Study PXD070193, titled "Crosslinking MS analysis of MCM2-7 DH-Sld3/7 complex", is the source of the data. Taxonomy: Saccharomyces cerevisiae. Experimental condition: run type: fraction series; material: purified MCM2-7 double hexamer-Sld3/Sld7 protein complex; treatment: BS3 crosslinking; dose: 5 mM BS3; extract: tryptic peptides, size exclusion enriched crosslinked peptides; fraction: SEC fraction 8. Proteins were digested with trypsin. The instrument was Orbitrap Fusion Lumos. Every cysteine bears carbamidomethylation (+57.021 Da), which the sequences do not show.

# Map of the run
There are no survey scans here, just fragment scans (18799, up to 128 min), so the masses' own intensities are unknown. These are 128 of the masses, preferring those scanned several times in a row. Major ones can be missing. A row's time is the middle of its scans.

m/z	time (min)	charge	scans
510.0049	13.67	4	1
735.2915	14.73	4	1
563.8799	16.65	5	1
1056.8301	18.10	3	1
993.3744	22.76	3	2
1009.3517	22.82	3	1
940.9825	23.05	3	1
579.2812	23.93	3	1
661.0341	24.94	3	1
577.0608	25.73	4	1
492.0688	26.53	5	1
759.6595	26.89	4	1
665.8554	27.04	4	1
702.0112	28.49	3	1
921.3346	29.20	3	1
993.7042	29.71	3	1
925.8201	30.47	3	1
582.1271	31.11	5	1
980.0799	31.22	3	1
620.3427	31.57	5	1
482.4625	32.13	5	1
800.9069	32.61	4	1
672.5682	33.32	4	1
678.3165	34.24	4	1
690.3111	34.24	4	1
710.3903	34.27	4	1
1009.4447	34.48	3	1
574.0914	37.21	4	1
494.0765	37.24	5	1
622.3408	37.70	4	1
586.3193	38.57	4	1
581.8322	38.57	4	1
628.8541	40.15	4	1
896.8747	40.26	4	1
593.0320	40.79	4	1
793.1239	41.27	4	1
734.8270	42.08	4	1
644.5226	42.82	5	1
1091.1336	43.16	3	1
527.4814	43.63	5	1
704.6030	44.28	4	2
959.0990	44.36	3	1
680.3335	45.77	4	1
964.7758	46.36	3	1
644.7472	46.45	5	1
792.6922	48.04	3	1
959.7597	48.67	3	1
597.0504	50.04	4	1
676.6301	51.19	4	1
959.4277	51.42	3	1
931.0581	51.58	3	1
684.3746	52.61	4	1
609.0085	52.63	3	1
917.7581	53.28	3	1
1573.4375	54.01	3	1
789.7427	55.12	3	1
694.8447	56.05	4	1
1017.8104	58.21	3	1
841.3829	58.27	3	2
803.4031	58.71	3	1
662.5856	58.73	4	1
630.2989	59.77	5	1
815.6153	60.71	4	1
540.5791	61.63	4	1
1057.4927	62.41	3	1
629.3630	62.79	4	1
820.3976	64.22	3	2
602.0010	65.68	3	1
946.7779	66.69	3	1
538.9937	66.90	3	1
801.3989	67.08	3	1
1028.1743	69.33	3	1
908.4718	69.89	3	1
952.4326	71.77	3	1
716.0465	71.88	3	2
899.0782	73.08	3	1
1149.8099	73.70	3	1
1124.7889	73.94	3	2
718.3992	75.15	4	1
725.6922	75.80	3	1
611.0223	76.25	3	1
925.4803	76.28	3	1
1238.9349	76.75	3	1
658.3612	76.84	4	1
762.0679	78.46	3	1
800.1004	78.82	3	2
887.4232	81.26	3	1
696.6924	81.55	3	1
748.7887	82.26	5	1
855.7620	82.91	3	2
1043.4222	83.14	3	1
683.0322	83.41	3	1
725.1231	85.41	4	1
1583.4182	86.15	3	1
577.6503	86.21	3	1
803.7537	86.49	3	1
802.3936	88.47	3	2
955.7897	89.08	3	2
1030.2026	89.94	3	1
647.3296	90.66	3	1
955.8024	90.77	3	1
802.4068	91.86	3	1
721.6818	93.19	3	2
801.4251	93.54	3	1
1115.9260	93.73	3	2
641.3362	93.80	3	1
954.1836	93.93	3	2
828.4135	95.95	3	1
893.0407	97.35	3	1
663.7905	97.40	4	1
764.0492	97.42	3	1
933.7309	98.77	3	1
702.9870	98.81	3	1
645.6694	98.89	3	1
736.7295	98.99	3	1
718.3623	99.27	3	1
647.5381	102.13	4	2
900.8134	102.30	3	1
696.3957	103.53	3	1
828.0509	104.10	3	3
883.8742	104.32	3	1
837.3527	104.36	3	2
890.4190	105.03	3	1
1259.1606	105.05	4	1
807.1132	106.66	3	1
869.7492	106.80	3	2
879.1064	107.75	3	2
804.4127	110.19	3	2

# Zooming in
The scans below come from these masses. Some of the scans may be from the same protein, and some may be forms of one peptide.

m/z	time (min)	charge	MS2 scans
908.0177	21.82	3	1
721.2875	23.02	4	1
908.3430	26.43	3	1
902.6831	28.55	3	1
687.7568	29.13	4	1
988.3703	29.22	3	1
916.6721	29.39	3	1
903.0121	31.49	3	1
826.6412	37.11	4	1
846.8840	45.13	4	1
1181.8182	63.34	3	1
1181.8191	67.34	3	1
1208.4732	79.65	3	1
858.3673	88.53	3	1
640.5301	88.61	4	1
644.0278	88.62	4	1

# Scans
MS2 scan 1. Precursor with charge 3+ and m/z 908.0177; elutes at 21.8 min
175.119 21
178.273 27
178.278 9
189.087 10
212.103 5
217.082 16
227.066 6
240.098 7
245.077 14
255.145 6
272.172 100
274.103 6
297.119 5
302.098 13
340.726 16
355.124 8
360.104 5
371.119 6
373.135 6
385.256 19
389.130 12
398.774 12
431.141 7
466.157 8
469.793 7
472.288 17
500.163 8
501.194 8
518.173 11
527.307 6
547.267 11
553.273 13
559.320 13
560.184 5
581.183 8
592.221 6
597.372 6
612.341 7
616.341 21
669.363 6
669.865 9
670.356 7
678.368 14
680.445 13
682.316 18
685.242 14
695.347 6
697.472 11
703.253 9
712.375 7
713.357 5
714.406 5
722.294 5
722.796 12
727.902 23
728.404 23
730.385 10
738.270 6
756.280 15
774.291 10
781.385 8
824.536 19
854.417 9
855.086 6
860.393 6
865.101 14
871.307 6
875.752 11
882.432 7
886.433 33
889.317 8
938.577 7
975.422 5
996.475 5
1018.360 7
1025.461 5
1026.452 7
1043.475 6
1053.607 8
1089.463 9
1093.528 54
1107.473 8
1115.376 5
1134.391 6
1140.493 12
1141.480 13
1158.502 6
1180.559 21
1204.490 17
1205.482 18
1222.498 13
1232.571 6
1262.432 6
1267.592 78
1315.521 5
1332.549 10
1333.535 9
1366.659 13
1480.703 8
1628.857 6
Best hit: none found

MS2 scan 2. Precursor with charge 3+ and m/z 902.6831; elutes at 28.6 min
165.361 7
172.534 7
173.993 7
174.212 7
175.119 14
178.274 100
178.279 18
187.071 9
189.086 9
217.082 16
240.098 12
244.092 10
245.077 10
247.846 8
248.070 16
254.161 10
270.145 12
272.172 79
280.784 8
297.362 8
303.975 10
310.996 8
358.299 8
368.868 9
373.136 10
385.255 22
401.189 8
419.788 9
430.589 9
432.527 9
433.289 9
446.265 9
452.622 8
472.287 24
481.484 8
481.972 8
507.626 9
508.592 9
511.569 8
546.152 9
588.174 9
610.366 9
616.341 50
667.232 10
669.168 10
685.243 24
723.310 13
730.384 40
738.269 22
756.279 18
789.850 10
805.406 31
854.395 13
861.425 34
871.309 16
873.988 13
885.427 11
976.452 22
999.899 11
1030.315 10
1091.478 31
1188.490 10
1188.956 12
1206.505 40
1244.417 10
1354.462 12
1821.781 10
Best hit: SEGD(-18.01)EGQADEDEQQDDDMNGSSLPR [possible]; else SEGDE(-18.01)GQADEDEQQDDDMNGSSLPR [unlikely]
The doubt is over which residue is modified.
From: DNA replication licensing factor MCM6 (MCM6, P53091)
Assignments (first sequence):
175.119 → y1
272.172 → y2
385.255 → y3
472.287 → y4
616.341 → y6
730.384 → y7
861.425 → y8
976.452 → y9
1091.478 → y10
1206.505 → y11
217.082 → b2
685.243 → b7
756.279 → b8
871.309 → b9
1244.417 → b12
254.161 → y2-H2O
1188.490 → y11-H2O
667.232 → b7-H2O
738.269 → b8-H2O
1354.462 → b13-H2O
189.086 → a2
187.071 → int. EG
244.092 → int. QD
245.077 → int. DE
373.136 → int. DEQ

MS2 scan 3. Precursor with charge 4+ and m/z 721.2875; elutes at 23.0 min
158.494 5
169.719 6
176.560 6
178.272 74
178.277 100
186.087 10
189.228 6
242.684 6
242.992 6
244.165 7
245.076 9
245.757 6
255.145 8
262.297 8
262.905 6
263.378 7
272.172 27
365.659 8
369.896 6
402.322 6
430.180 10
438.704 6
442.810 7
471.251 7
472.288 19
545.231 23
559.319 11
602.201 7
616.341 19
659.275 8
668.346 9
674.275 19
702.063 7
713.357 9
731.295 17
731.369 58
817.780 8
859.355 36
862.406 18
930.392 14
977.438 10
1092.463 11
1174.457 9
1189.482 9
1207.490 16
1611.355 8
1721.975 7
Best hit: RSEGDEGQADDDEQQDDDM(+15.99)NGSSLPR [probable]
From: a variant or close relative of DNA replication licensing factor MCM6 (MCM6, P53091)
Assignments:
272.172 → y2
472.288 → y4
559.319 → y5
616.341 → y6
545.231 → b5
674.275 → b6
731.295 → b7
859.355 → b8
430.180 → b8 2+
930.392 → b9
255.145 → y2-NH3
713.357 → y7-NH3

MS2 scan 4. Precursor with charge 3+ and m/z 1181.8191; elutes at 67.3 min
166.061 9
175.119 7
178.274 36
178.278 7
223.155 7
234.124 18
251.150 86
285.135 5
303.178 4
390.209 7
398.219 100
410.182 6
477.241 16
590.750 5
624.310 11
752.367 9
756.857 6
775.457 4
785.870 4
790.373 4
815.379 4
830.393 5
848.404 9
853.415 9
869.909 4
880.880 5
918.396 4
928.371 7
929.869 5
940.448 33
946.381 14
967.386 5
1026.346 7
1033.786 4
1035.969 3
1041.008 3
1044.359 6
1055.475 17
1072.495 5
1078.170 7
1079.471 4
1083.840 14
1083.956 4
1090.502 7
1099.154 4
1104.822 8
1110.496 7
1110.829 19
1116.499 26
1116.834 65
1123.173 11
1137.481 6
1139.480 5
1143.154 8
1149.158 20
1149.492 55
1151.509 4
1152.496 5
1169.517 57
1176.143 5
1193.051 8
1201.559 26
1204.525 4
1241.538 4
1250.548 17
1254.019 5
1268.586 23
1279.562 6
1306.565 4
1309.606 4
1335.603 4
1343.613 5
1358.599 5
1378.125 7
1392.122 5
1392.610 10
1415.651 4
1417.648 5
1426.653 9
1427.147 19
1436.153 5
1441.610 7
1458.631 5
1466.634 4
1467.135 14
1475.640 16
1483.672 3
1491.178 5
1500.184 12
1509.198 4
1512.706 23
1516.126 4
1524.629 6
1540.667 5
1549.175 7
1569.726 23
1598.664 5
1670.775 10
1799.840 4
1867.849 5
Best hit: LHFPS(+79.97)S(+79.97)SQPHVS(+79.97)NSQTGPFVNDSTQFSSQR [possible]; else LHFPS(+79.97)S(+79.97)SQPHVSNS(+79.97)QTGPFVNDSTQFSSQR [unlikely]; else LHFPS(+79.97)SS(+79.97)QPHVS(+79.97)NSQTGPFVNDSTQFSSQR [unlikely]
The doubt is over which residue is modified.
From: DNA replication licensing factor MCM6 (MCM6, P53091)
Assignments (first sequence):
175.119 → y1
303.178 → y2
390.209 → y3
477.241 → y4
624.310 → y5
752.367 → y6
853.415 → y7
940.448 → y8
1055.475 → y9
1169.517 → y10
1268.586 → y11
1415.651 → y12
1512.706 → y13
756.857 → y13 2+
1569.726 → y14
1670.775 → y15
1083.956 → y19 2+
1250.548 → y22 2+
251.150 → b2
398.219 → b3
1044.359 → b8
1151.509 → y10-H2O
1152.496 → y10-NH3
1867.849 → y17-H2O
1201.559 → y22-H3PO4 2+
1241.538 → y22-H2O 2+
1392.610 → y25-H3PO4 2+
1524.629 → y27-H3PO4 2+
946.381 → b8-H3PO4
1026.346 → b8-H2O
590.750 → b10-H3PO4 2+
1279.562 → b11-H3PO4
967.386 → b17-H3PO4 2+
223.155 → a2
1149.158 → prec-H3PO4 3+
1176.143 → prec-NH3 3+
285.135 → int. HF
1149.492 → prec-H3PO4 3+ isotope

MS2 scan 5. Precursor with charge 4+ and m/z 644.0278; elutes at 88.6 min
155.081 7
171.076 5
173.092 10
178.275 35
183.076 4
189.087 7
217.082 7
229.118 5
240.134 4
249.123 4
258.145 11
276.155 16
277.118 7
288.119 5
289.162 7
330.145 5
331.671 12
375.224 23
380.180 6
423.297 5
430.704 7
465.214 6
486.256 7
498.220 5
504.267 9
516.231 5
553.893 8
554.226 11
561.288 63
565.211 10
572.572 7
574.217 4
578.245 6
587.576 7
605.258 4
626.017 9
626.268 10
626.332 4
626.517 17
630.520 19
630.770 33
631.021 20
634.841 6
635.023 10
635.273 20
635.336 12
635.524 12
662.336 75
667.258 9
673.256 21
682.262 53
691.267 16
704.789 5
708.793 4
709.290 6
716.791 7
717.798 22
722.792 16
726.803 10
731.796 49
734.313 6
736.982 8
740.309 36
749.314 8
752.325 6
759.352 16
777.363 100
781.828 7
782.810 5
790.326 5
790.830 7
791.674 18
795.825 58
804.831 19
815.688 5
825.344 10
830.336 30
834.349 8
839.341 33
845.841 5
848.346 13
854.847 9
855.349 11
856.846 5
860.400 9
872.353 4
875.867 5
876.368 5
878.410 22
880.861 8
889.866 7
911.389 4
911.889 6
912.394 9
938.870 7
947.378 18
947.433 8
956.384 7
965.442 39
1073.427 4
Best hit: EAFEQFLEDFSVQSTDTGEVEK, carrying a calcium ion in place of two protons (+37.947 Da) at an undetermined site [probable]
From: DNA replication licensing factor MCM6 (MCM6, P53091)
Assignments:
276.155 → y2
375.224 → y3
504.267 → y4
561.288 → y5
662.336 → y6
331.671 → y6 2+
777.363 → y7
878.410 → y8
965.442 → y9
790.326 → y14 2+
854.847 → y15 2+
911.389 → y16 2+
605.258 → b5
752.325 → b6
258.145 → y2-H2O
486.256 → y4-H2O
759.352 → y7-H2O
380.180 → y7-H2O 2+
860.400 → y8-H2O
430.704 → y8-H2O 2+
947.433 → y9-H2O
845.841 → y15-H2O 2+
183.076 → b2-H2O
330.145 → b3-H2O
734.313 → b6-H2O
173.092 → a2
288.119 → int. TGE
790.830 → y14 2+ isotope
855.349 → y15 2+ isotope
911.889 → y16 2+ isotope
912.394 → y16 2+ 2nd isotope

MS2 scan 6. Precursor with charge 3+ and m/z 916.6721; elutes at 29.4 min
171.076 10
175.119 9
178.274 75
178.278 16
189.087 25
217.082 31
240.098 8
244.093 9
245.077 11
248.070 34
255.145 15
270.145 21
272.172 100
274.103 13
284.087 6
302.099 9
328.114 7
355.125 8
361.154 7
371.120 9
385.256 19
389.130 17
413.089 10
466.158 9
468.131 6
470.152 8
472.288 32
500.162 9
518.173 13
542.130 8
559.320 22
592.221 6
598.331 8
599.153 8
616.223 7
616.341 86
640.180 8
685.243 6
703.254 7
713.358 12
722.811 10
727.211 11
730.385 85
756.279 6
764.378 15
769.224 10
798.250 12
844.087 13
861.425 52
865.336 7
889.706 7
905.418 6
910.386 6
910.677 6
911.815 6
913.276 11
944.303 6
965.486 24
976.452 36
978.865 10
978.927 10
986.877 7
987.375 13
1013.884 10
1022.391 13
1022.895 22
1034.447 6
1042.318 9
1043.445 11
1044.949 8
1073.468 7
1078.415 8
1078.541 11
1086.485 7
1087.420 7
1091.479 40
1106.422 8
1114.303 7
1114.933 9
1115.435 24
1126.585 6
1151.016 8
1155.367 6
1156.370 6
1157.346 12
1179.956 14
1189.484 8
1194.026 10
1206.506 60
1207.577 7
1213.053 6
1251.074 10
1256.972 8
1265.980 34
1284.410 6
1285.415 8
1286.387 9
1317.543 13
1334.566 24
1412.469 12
Best hit: SEGDEGQADEDEQQDDDMNGSSLPR plus an aluminium ion in place of three protons (+23.958 Da), site not determined [probable]
From: DNA replication licensing factor MCM6 (MCM6, P53091)
Assignments:
175.119 → y1
272.172 → y2
385.256 → y3
472.288 → y4
559.320 → y5
616.341 → y6
730.385 → y7
861.425 → y8
976.452 → y9
1091.479 → y10
1206.506 → y11
1334.566 → y12
217.082 → b2
274.103 → b3
389.130 → b4
542.130 → b5
599.153 → b6
727.211 → b7
798.250 → b8
913.276 → b9
1042.318 → b10
1157.346 → b11
1286.387 → b12
255.145 → y2-NH3
598.331 → y6-H2O
713.358 → y7-NH3
1073.468 → y10-H2O
1189.484 → y11-NH3
1317.543 → y12-NH3
722.811 → y13-H2O 2+
371.120 → b4-H2O
189.087 → a2
910.677 → prec-H2O 3+
244.093 → int. QD
245.077 → int. DE
284.087 → int. EGD-H2O
302.099 → int. EGD

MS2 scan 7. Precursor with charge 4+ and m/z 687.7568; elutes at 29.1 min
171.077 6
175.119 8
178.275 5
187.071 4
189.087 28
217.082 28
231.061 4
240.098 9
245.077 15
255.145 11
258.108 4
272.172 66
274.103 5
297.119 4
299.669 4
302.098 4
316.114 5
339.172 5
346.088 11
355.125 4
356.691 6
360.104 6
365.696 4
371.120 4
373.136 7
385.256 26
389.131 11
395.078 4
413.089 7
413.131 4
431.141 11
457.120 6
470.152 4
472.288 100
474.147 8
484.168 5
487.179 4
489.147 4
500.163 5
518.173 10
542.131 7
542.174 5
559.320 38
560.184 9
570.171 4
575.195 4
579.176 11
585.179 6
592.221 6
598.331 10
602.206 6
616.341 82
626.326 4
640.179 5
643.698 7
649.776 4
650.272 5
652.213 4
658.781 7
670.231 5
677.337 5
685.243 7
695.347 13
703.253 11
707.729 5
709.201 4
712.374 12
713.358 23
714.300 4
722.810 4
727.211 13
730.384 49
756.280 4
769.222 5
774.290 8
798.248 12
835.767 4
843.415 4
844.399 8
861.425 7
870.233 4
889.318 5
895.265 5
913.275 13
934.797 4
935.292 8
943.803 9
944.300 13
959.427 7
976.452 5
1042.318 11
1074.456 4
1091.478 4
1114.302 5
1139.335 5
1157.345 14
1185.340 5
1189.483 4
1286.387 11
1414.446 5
Same neutral mass as scan 6, in a different charge state and at about the same time. The peaks in common include scan 6's y3, y4, y5, y6, y7, y8, y9 and y10.
Best hit: SEGDEGQADEDEQQDDDMNGSSLPR plus an aluminium ion in place of three protons (+23.958 Da), site not determined [probable]
From: DNA replication licensing factor MCM6 (MCM6, P53091)
Assignments:
175.119 → y1
272.172 → y2
385.256 → y3
472.288 → y4
559.320 → y5
616.341 → y6
730.384 → y7
365.696 → y7 2+
861.425 → y8
976.452 → y9
1091.478 → y10
217.082 → b2
274.103 → b3
389.131 → b4
542.131 → b5
727.211 → b7
798.248 → b8
913.275 → b9
1042.318 → b10
1157.345 → b11
1286.387 → b12
1414.446 → b13
255.145 → y2-NH3
598.331 → y6-H2O
299.669 → y6-H2O 2+
712.374 → y7-H2O
713.358 → y7-NH3
356.691 → y7-H2O 2+
843.415 → y8-H2O
844.399 → y8-NH3
959.427 → y9-NH3
1074.456 → y10-NH3
1189.483 → y11-NH3
658.781 → y12-H2O 2+
722.810 → y13-H2O 2+
371.120 → b4-H2O
709.201 → b7-H2O
895.265 → b9-H2O
1139.335 → b11-H2O
189.087 → a2
187.071 → int. EG
231.061 → int. DD
240.098 → int. EQ-H2O
245.077 → int. DE
258.108 → int. EQ
302.098 → int. EGD
316.114 → int. ADE
346.088 → int. DDD
355.125 → int. DEQ-H2O
360.104 → int. DED
373.136 → int. DEQ
431.141 → int. ADED
474.147 → int. QDDD
487.179 → int. QQDD
489.147 → int. DEDE

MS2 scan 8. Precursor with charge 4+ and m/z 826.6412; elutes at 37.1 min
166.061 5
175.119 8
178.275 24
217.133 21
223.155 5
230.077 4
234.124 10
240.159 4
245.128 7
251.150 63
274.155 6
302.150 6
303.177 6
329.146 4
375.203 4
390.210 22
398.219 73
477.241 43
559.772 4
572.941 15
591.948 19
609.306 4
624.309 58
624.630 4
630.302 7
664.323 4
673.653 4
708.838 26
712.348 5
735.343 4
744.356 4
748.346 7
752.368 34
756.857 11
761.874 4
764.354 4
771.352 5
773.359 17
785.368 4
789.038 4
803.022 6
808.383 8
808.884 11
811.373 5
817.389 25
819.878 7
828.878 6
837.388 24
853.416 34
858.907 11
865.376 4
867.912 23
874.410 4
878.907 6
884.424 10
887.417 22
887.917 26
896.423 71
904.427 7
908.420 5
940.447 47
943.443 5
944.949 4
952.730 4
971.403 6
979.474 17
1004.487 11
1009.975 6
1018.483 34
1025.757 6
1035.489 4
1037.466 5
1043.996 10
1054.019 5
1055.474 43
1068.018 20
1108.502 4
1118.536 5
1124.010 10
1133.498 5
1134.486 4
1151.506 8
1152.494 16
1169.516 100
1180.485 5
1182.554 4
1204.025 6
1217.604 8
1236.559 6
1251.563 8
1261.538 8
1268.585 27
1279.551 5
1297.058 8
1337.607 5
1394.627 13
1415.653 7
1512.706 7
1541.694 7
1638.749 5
Best hit: LHFPSSSQPHVSNSQTGPFVNDSTQFSSQR [confident]
From: DNA replication licensing factor MCM6 (MCM6, P53091)
Assignments:
175.119 → y1
303.177 → y2
390.210 → y3
477.241 → y4
624.309 → y5
752.368 → y6
853.416 → y7
940.447 → y8
1055.474 → y9
1169.516 → y10
1268.585 → y11
1415.653 → y12
1512.706 → y13
756.857 → y13 2+
785.368 → y14 2+
943.443 → y17 2+
251.150 → b2
398.219 → b3
884.424 → b8
1118.536 → b10
559.772 → b10 2+
1217.604 → b11
609.306 → b11 2+
817.389 → b15 2+
867.912 → b16 2+
896.423 → b17 2+
944.949 → b18 2+
630.302 → b18 3+
1018.483 → b19 2+
1068.018 → b20 2+
712.348 → b20 3+
1182.554 → b22 2+
735.343 → y6-NH3
1037.466 → y9-H2O
1151.506 → y10-H2O
1152.494 → y10-NH3
1251.563 → y11-NH3
748.346 → y13-NH3 2+
744.356 → b14-H2O 2+
808.383 → b15-H2O 2+
858.907 → b16-H2O 2+
887.417 → b17-H2O 2+
887.917 → b17-NH3 2+
1009.975 → b19-NH3 2+
223.155 → a2
217.133 → int. FP-CO
230.077 → int. ND
245.128 → int. FP
302.150 → int. GPF
329.146 → int. VND
808.884 → b15-H2O 2+ isotope

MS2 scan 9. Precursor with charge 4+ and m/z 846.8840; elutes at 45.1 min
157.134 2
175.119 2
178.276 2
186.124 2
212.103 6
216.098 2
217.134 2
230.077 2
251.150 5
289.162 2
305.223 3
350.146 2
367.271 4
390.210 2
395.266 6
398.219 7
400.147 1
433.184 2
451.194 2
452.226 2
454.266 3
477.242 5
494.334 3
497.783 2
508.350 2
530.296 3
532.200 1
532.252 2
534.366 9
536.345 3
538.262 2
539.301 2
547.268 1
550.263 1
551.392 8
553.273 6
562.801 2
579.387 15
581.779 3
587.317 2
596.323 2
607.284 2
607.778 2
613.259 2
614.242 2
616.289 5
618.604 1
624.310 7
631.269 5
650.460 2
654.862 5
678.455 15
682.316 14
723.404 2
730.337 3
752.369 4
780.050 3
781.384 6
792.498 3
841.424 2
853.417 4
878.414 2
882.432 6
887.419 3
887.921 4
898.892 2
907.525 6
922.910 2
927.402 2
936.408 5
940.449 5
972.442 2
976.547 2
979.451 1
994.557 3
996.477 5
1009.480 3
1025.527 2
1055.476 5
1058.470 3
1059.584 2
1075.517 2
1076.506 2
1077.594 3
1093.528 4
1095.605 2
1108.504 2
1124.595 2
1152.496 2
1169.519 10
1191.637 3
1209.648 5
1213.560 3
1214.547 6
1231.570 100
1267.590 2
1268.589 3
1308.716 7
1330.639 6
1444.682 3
Best hit: LHFPSSSQPHVSNS(+79.97)QTGPFVNDSTQFSSQR as its M+1 isotope [unlikely]; else LHFPSSSQPHVS(+79.97)NSQTGPFVNDSTQFSSQR as its M+1 isotope [unlikely]; else LHFPSSSQPHVSNSQT(+79.97)GPFVNDSTQFSSQR as its M+1 isotope [unlikely]; else LHFPSS(+79.97)SQPHVSNSQTGPFVNDSTQFSSQR as its M+1 isotope [unlikely]
The doubt is over which residue is modified.
From: DNA replication licensing factor MCM6 (MCM6, P53091), if the peptide is right
Assignments (first sequence):
175.119 → y1
390.210 → y3
477.242 → y4
624.310 → y5
752.369 → y6
853.417 → y7
940.449 → y8
1055.476 → y9
1169.519 → y10
1268.589 → y11
251.150 → b2
398.219 → b3
936.408 → b17 2+
1058.470 → b19 2+
607.284 → y5-NH3
1152.496 → y10-NH3
898.892 → b16-H2O 2+
887.419 → b17-H3PO4 2+
927.402 → b17-H2O 2+
1009.480 → b19-H3PO4 2+
1267.590 → b24-H3PO4 2+
887.921 → b17-H3PO4 2+ isotope

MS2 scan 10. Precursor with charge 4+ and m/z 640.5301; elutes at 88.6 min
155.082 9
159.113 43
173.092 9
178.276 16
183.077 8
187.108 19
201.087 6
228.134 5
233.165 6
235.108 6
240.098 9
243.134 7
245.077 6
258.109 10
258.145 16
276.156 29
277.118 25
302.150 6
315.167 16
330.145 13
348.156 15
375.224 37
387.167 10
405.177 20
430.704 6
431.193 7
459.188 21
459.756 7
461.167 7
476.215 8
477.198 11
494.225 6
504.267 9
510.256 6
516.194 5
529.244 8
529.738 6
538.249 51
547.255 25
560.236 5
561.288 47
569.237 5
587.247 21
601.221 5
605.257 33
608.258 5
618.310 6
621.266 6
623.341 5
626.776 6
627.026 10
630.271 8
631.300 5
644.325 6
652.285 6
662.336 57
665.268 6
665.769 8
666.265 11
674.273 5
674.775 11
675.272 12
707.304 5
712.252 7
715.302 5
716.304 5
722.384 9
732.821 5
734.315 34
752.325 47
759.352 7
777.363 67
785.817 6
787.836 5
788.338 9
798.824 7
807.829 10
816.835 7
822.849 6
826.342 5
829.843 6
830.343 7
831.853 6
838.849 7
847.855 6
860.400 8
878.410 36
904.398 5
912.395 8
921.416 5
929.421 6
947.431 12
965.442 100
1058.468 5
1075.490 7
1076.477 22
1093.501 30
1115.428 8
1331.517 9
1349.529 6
Against scan 5, the neutral mass is about 13.99 Da lighter. The peaks in common include scan 5's y2, y3, y4, y5, y6, y7, y8 and y9. Moved by the same mass, divided by the ion's charge: that scan's y15 2+ to 847.855, y16 2+ to 904.398.
Best hit: EAFEQFLEDFSVQSTDTGEVEK with an aluminium ion in place of three protons (+23.958 Da); the site is not settled [probable]
From: DNA replication licensing factor MCM6 (MCM6, P53091)
Assignments:
276.156 → y2
375.224 → y3
504.267 → y4
561.288 → y5
662.336 → y6
777.363 → y7
878.410 → y8
965.442 → y9
1093.501 → y10
547.255 → y10 2+
847.855 → y15 2+
904.398 → y16 2+
201.087 → b2
348.156 → b3
477.198 → b4
605.257 → b5
752.325 → b6
258.145 → y2-H2O
644.325 → y6-H2O
759.352 → y7-H2O
860.400 → y8-H2O
430.704 → y8-H2O 2+
431.193 → y8-NH3 2+
947.431 → y9-H2O
1075.490 → y10-H2O
1076.477 → y10-NH3
538.249 → y10-H2O 2+
631.300 → y12-H2O 2+
838.849 → y15-H2O 2+
183.077 → b2-H2O
330.145 → b3-H2O
459.188 → b4-H2O
587.247 → b5-H2O
734.315 → b6-H2O
1115.428 → b9-H2O
1349.529 → b11-H2O
173.092 → a2
159.113 → int. SV-CO
187.108 → int. SV
228.134 → int. VQ
235.108 → int. FS
240.098 → int. EQ-H2O
243.134 → int. LE
258.109 → int. EQ
277.118 → int. FE
315.167 → int. SVQ
387.167 → int. FEQ-H2O
405.177 → int. FEQ
476.215 → int. AFEQ

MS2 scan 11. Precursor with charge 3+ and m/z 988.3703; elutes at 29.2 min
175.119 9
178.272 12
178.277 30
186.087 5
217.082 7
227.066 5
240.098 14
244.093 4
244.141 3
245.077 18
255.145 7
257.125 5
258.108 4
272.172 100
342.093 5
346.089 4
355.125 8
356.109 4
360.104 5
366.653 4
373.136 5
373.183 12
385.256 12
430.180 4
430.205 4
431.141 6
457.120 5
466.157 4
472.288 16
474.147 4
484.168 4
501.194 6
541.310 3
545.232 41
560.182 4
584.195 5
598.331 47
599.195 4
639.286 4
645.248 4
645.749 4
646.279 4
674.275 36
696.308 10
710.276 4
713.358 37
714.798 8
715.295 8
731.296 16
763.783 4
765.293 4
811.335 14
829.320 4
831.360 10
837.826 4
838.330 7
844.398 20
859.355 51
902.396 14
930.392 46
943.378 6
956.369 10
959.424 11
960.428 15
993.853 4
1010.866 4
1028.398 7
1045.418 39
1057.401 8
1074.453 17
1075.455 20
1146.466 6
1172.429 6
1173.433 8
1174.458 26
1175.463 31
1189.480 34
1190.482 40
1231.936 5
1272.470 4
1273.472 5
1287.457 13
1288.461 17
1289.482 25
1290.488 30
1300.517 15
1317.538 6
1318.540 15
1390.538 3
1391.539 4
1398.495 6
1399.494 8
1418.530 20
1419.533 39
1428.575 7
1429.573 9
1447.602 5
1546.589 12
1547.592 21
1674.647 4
Compared with scan 3, this peptide measures about 80.97 Da heavier. The peaks in common include scan 3's b5, b6, b7, b8, b8 2+, b9, y2 and y4.
Best hit: RSEGDEGQADDDEQQDDDM(+15.99)N(+0.98)GS(+79.97)SLPR [probable]
From: a variant or close relative of DNA replication licensing factor MCM6 (MCM6, P53091)
Assignments:
175.119 → y1
272.172 → y2
385.256 → y3
472.288 → y4
639.286 → y5
696.308 → y6
811.335 → y7
244.141 → b2
373.183 → b3
430.205 → b4
545.232 → b5
674.275 → b6
731.296 → b7
859.355 → b8
430.180 → b8 2+
930.392 → b9
1045.418 → b10
255.145 → y2-NH3
541.310 → y5-H3PO4
598.331 → y6-H3PO4
713.358 → y7-H3PO4
1028.398 → b10-NH3
646.279 → a6
831.360 → a8
902.396 → a9
186.087 → int. GQ
217.082 → int. SE
227.066 → int. DE-H2O
240.098 → int. EQ-H2O
244.093 → int. QD
245.077 → int. DE
257.125 → int. QQ
258.108 → int. EQ
342.093 → int. DDE-H2O
346.089 → int. DDD
355.125 → int. DEQ-H2O
360.104 → int. DDE
373.136 → int. DEQ
431.141 → int. EGDE
474.147 → int. QDDD
501.194 → int. DEQQ

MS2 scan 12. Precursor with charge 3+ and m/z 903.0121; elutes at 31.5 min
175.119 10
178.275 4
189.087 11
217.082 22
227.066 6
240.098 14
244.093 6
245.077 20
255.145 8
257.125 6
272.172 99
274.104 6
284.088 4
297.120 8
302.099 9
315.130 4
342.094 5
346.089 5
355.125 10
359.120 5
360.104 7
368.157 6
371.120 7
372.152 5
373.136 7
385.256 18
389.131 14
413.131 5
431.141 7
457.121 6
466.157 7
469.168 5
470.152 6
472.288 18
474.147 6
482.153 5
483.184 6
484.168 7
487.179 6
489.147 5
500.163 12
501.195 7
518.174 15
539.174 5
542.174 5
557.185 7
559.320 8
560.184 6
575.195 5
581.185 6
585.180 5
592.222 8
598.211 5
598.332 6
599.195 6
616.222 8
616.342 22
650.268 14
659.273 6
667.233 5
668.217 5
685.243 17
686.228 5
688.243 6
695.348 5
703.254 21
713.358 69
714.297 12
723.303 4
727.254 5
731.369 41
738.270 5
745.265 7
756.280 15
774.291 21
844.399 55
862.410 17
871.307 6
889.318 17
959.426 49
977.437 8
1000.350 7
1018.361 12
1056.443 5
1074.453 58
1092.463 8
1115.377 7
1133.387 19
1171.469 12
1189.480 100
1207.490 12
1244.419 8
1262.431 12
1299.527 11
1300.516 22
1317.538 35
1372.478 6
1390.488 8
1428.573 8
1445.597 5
Against scan 6, this peptide measures about 40.98 Da lighter. Shared peaks include scan 6's b3, b4, y1, y2, y3, y4, y5 and y6.
Best hit: SEGDEGQADEDEQQDDDMN(-17.03)GSSLPR [likely]
From: DNA replication licensing factor MCM6 (MCM6, P53091), if the peptide is right
Assignments:
175.119 → y1
272.172 → y2
385.256 → y3
472.288 → y4
559.320 → y5
616.342 → y6
713.358 → y7
844.399 → y8
959.426 → y9
1074.453 → y10
1189.480 → y11
1317.538 → y12
659.273 → y12 2+
1445.597 → y13
723.303 → y13 2+
217.082 → b2
274.104 → b3
389.131 → b4
518.174 → b5
575.195 → b6
703.254 → b7
774.291 → b8
889.318 → b9
1018.361 → b10
1133.387 → b11
1262.431 → b12
1390.488 → b13
255.145 → y2-NH3
598.332 → y6-H2O
695.348 → y7-H2O
1056.443 → y10-H2O
1171.469 → y11-H2O
1299.527 → y12-H2O
1300.516 → y12-NH3
650.268 → y12-H2O 2+
1428.573 → y13-NH3
714.297 → y13-H2O 2+
371.120 → b4-H2O
500.163 → b5-H2O
557.185 → b6-H2O
685.243 → b7-H2O
686.228 → b7-NH3
756.280 → b8-H2O
871.307 → b9-H2O
1000.350 → b10-H2O
1115.377 → b11-H2O
1244.419 → b12-H2O
1372.478 → b13-H2O
189.087 → a2
227.066 → int. DE-H2O
244.093 → int. QD
245.077 → int. DE
257.125 → int. QQ
284.088 → int. EGD-H2O
297.120 → int. EGQ-H2O
302.099 → int. EGD
315.130 → int. EGQ
342.094 → int. DED-H2O
346.089 → int. DDD
355.125 → int. DEQ-H2O
359.120 → int. QDD
360.104 → int. DED
372.152 → int. QQD
373.136 → int. DEQ
431.141 → int. EGDE
474.147 → int. QDDD
487.179 → int. QQDD
489.147 → int. DEDE
501.195 → int. DEQQ

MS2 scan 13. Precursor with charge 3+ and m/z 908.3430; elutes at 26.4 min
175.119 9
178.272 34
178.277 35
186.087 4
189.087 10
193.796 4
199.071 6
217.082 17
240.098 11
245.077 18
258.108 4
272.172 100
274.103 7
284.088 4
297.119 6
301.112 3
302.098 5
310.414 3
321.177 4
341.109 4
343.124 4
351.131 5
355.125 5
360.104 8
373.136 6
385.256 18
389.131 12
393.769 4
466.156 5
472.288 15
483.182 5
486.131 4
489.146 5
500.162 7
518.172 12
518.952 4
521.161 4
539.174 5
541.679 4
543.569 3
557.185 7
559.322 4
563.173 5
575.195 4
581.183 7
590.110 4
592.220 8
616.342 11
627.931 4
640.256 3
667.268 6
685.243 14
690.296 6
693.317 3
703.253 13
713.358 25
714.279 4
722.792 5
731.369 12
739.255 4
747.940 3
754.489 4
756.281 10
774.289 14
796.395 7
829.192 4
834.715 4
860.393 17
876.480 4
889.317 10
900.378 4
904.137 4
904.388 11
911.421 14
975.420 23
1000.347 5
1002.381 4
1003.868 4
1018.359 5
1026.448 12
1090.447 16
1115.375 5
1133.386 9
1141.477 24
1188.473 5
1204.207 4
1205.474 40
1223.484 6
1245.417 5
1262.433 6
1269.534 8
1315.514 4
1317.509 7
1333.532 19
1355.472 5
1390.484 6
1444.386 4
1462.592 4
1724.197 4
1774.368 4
Compared with scan 6, the neutral mass is about 24.99 Da lighter. The peaks in common include scan 6's b3, b4, y1, y2, y3, y4, y5 and y6.
Best hit: SEGDEGQADEDEQQDDDM(+15.99)N(-17.03)GSSLPR [likely]
From: DNA replication licensing factor MCM6 (MCM6, P53091), if the peptide is right
Assignments:
175.119 → y1
272.172 → y2
385.256 → y3
472.288 → y4
559.322 → y5
616.342 → y6
713.358 → y7
860.393 → y8
975.420 → y9
1090.447 → y10
1205.474 → y11
1333.532 → y12
667.268 → y12 2+
217.082 → b2
274.103 → b3
389.131 → b4
518.172 → b5
575.195 → b6
703.253 → b7
774.289 → b8
889.317 → b9
1018.359 → b10
1133.386 → b11
1262.433 → b12
1390.484 → b13
796.395 → y8-CH4SO
911.421 → y9-CH4SO
1026.448 → y10-CH4SO
1141.477 → y11-CH4SO
1269.534 → y12-CH4SO
1315.514 → y12-H2O
722.792 → y13-NH3 2+
1002.381 → y18-NH3 2+
199.071 → b2-H2O
500.162 → b5-H2O
557.185 → b6-H2O
685.243 → b7-H2O
756.281 → b8-H2O
1000.347 → b10-H2O
1115.375 → b11-H2O
189.087 → a2
186.087 → int. GQ
240.098 → int. EQ-H2O
245.077 → int. DE
258.108 → int. EQ
284.088 → int. EGD-H2O
302.098 → int. EGD
355.125 → int. DEQ-H2O
360.104 → int. DED
373.136 → int. DEQ
489.146 → int. DEDE

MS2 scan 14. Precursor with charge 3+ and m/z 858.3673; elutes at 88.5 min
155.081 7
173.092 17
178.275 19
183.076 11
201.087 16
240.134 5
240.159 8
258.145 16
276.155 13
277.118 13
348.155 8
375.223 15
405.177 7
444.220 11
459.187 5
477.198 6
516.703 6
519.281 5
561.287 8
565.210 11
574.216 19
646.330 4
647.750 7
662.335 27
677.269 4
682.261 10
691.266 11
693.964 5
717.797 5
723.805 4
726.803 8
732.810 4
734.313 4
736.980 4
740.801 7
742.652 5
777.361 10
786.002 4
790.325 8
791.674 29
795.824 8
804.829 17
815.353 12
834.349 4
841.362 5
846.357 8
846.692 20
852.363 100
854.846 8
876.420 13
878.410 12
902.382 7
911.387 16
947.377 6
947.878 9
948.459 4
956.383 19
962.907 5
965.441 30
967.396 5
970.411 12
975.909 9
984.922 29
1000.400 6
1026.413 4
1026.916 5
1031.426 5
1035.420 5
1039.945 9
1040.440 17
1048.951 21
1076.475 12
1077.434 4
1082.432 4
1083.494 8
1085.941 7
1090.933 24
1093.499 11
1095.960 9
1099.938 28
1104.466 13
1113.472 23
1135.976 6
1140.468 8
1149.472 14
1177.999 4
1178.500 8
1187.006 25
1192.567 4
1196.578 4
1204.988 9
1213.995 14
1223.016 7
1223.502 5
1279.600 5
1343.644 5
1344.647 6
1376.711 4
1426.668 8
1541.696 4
Same neutral mass as scan 5, at another charge and at about the same time. A modification may sit on another residue here, which would move the fragments between the two sites. The peaks in common include that scan's y3, y5, y6, y7, y8, y9, y15 2+ and y16 2+.
Best hit: EAFEQFLEDFSVQSTDTGEVEK, carrying a calcium ion in place of two protons (+37.947 Da) at an undetermined site [probable]
From: DNA replication licensing factor MCM6 (MCM6, P53091)
Assignments:
276.155 → y2
375.223 → y3
561.287 → y5
662.335 → y6
777.361 → y7
878.410 → y8
965.441 → y9
1093.499 → y10
1192.567 → y11
1279.600 → y12
1426.668 → y13
1541.696 → y14
854.846 → y15 2+
911.387 → y16 2+
984.922 → y17 2+
1048.951 → y18 2+
1113.472 → y19 2+
742.652 → y19 3+
1187.006 → y20 2+
791.674 → y20 3+
815.353 → y21 3+
201.087 → b2
348.155 → b3
477.198 → b4
258.145 → y2-H2O
1076.475 → y10-NH3
902.382 → y16-H2O 2+
975.909 → y17-H2O 2+
1039.945 → y18-H2O 2+
1040.440 → y18-NH3 2+
1104.466 → y19-H2O 2+
1177.999 → y20-H2O 2+
1178.500 → y20-NH3 2+
183.076 → b2-H2O
459.187 → b4-H2O
734.313 → b6-H2O
173.092 → a2
852.363 → prec-H2O 3+
277.118 → int. FE
405.177 → int. FEQ

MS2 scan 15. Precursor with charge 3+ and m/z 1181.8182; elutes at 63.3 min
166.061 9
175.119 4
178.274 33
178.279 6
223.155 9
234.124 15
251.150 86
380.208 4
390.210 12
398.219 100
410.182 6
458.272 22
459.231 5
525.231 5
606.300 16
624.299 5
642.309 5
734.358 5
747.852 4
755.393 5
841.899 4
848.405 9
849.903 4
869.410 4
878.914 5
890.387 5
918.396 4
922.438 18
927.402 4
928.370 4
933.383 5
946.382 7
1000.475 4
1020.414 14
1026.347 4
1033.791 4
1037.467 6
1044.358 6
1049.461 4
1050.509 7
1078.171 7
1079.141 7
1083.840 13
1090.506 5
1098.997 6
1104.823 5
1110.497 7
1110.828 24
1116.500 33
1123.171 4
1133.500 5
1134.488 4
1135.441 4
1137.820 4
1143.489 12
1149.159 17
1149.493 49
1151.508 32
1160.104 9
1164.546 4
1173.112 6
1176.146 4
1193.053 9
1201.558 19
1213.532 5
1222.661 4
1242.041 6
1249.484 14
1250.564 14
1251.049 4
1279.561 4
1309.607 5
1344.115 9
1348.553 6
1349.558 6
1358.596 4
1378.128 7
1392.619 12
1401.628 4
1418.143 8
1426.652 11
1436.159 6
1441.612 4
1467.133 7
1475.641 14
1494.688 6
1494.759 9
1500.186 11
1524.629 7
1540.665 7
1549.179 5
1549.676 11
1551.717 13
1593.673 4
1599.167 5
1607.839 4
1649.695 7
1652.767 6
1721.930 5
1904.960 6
Compared with scan 8, the neutral mass is about 239.90 Da heavier. The peaks in common include scan 8's b2, b3, y1 and y3.
Best hit: LHFPS(+79.97)S(+79.97)SQPHVSNSQTGPFVNDSTQFS(+79.97)SQR [likely]; else LHFPSS(+79.97)S(+79.97)QPHVSNSQTGPFVNDSTQFS(+79.97)SQR [unlikely]; else LHFPS(+79.97)SS(+79.97)QPHVSNSQTGPFVNDSTQFS(+79.97)SQR [unlikely]
The doubt is over which residue is modified.
From: DNA replication licensing factor MCM6 (MCM6, P53091)
Assignments (first sequence):
175.119 → y1
390.210 → y3
933.383 → y7
1020.414 → y8
1135.441 → y9
1249.484 → y10
1348.553 → y11
1649.695 → y14
1133.500 → y20 2+
251.150 → b2
398.219 → b3
1044.358 → b8
459.231 → y4-H3PO4
606.300 → y5-H3PO4
734.358 → y6-H3PO4
922.438 → y8-H3PO4
1037.467 → y9-H3PO4
1151.508 → y10-H3PO4
1494.688 → y13-H3PO4
747.852 → y13-H3PO4 2+
1551.717 → y14-H3PO4
1652.767 → y15-H3PO4
1201.558 → y22-H3PO4 2+
1242.041 → y22-NH3 2+
1524.629 → y27-H3PO4 2+
380.208 → b3-H2O
946.382 → b8-H3PO4
1026.347 → b8-H2O
1279.561 → b11-H3PO4
927.402 → b17-H3PO4 2+
1049.461 → b19-H3PO4 2+
1098.997 → b20-H3PO4 2+
1213.532 → b22-H3PO4 2+
223.155 → a2
1149.159 → prec-H3PO4 3+
1176.146 → prec-NH3 3+
1149.493 → prec-H3PO4 3+ isotope
1349.558 → y11 isotope

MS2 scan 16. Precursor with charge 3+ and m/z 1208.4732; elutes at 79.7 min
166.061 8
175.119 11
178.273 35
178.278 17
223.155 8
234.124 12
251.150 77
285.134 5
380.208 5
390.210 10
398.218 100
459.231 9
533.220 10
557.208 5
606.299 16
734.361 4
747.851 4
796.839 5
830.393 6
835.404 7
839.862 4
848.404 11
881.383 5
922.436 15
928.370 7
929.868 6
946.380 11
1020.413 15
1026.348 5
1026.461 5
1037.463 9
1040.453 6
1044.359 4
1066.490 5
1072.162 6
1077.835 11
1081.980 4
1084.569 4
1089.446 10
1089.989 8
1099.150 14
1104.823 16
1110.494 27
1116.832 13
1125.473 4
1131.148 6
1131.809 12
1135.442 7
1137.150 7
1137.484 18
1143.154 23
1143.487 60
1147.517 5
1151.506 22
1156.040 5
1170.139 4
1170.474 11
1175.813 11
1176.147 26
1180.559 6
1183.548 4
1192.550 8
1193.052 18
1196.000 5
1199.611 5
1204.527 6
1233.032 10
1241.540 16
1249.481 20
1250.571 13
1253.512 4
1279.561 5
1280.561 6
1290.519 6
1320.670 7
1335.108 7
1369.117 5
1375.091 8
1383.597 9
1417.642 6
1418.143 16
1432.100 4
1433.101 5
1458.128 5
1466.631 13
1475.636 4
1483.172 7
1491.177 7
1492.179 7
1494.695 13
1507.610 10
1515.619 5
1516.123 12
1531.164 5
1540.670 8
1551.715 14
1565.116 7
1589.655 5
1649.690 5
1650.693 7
Best hit: LHFPS(+79.97)S(+79.97)SQPHVS(+79.97)NSQTGPFVNDSTQFS(+79.97)SQR [possible]; else LHFPS(+79.97)S(+79.97)SQPHVSNS(+79.97)QTGPFVNDSTQFS(+79.97)SQR [unlikely]; else LHFPSS(+79.97)S(+79.97)QPHVS(+79.97)NSQTGPFVNDSTQFS(+79.97)SQR [unlikely]; else LHFPS(+79.97)SS(+79.97)QPHVS(+79.97)NSQTGPFVNDSTQFS(+79.97)SQR [unlikely]
The doubt is over which residue is modified.
From: DNA replication licensing factor MCM6 (MCM6, P53091)
Assignments (first sequence):
175.119 → y1
390.210 → y3
557.208 → y4
1020.413 → y8
1135.442 → y9
1249.481 → y10
796.839 → y13 2+
1649.690 → y14
1290.519 → y22 2+
251.150 → b2
398.218 → b3
1044.359 → b8
459.231 → y4-H3PO4
606.299 → y5-H3PO4
734.361 → y6-H3PO4
835.404 → y7-H3PO4
922.436 → y8-H3PO4
1037.463 → y9-H3PO4
1151.506 → y10-H3PO4
1250.571 → y11-H3PO4
1494.695 → y13-H3PO4
747.851 → y13-H3PO4 2+
1551.715 → y14-H3PO4
1241.540 → y22-H3PO4 2+
380.208 → b3-H2O
946.380 → b8-H3PO4
1026.348 → b8-H2O
1279.561 → b11-H3PO4
1089.446 → b19-H3PO4 2+
1196.000 → b21-H3PO4 2+
1253.512 → b22-H3PO4 2+
223.155 → a2
1175.813 → prec-H3PO4 3+
285.134 → int. HF
1176.147 → prec-H3PO4 3+ isotope
1280.561 → b11-H3PO4 isotope
1650.693 → y14 isotope

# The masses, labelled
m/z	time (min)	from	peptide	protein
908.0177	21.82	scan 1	not assigned	-
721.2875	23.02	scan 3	RSEGDEGQADDDEQQDDDM(+15.99)NGSSLPR	a variant or close relative of MCM6
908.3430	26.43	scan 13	SEGDEGQADEDEQQDDDM(+15.99)N(-17.03)GSSLPR (uncertain)	MCM6, if the peptide is right
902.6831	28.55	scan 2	SEGD(-18.01)EGQADEDEQQDDDMNGSSLPR (site uncertain)	MCM6
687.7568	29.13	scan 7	SEGDEGQADEDEQQDDDMNGSSLPR and an aluminium ion in place of three protons (+23.958 Da), position not fixed by the fragments	MCM6
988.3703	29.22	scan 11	RSEGDEGQADDDEQQDDDM(+15.99)N(+0.98)GS(+79.97)SLPR	a variant or close relative of MCM6
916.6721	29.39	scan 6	SEGDEGQADEDEQQDDDMNGSSLPR plus an aluminium ion in place of three protons (+23.958 Da), site not determined	MCM6
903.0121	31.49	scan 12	SEGDEGQADEDEQQDDDMN(-17.03)GSSLPR (uncertain)	MCM6, if the peptide is right
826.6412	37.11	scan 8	LHFPSSSQPHVSNSQTGPFVNDSTQFSSQR	MCM6
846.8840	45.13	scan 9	LHFPSSSQPHVSNS(+79.97)QTGPFVNDSTQFSSQR as its M+1 isotope (only a guess)	MCM6, if the peptide is right
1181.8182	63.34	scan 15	LHFPS(+79.97)S(+79.97)SQPHVSNSQTGPFVNDSTQFS(+79.97)SQR (site uncertain)	MCM6
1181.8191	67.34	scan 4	LHFPS(+79.97)S(+79.97)SQPHVS(+79.97)NSQTGPFVNDSTQFSSQR (site uncertain)	MCM6
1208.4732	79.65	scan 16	LHFPS(+79.97)S(+79.97)SQPHVS(+79.97)NSQTGPFVNDSTQFS(+79.97)SQR (site uncertain)	MCM6
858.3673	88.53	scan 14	EAFEQFLEDFSVQSTDTGEVEK, carrying a calcium ion in place of two protons (+37.947 Da) at an undetermined site	MCM6
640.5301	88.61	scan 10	EAFEQFLEDFSVQSTDTGEVEK and an aluminium ion in place of three protons (+23.958 Da), position not fixed by the fragments	MCM6
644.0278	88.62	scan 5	EAFEQFLEDFSVQSTDTGEVEK with a calcium ion in place of two protons (+37.947 Da) (unlocalised)	MCM6

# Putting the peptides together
- Scans 2, 3, 4, 5, 6, 7, 8, 10, 11, 14, 15 and 16: 4 peptides of DNA replication licensing factor MCM6 (MCM6, P53091) or of its close relatives. Scans 9, 12 and 13 may belong here too.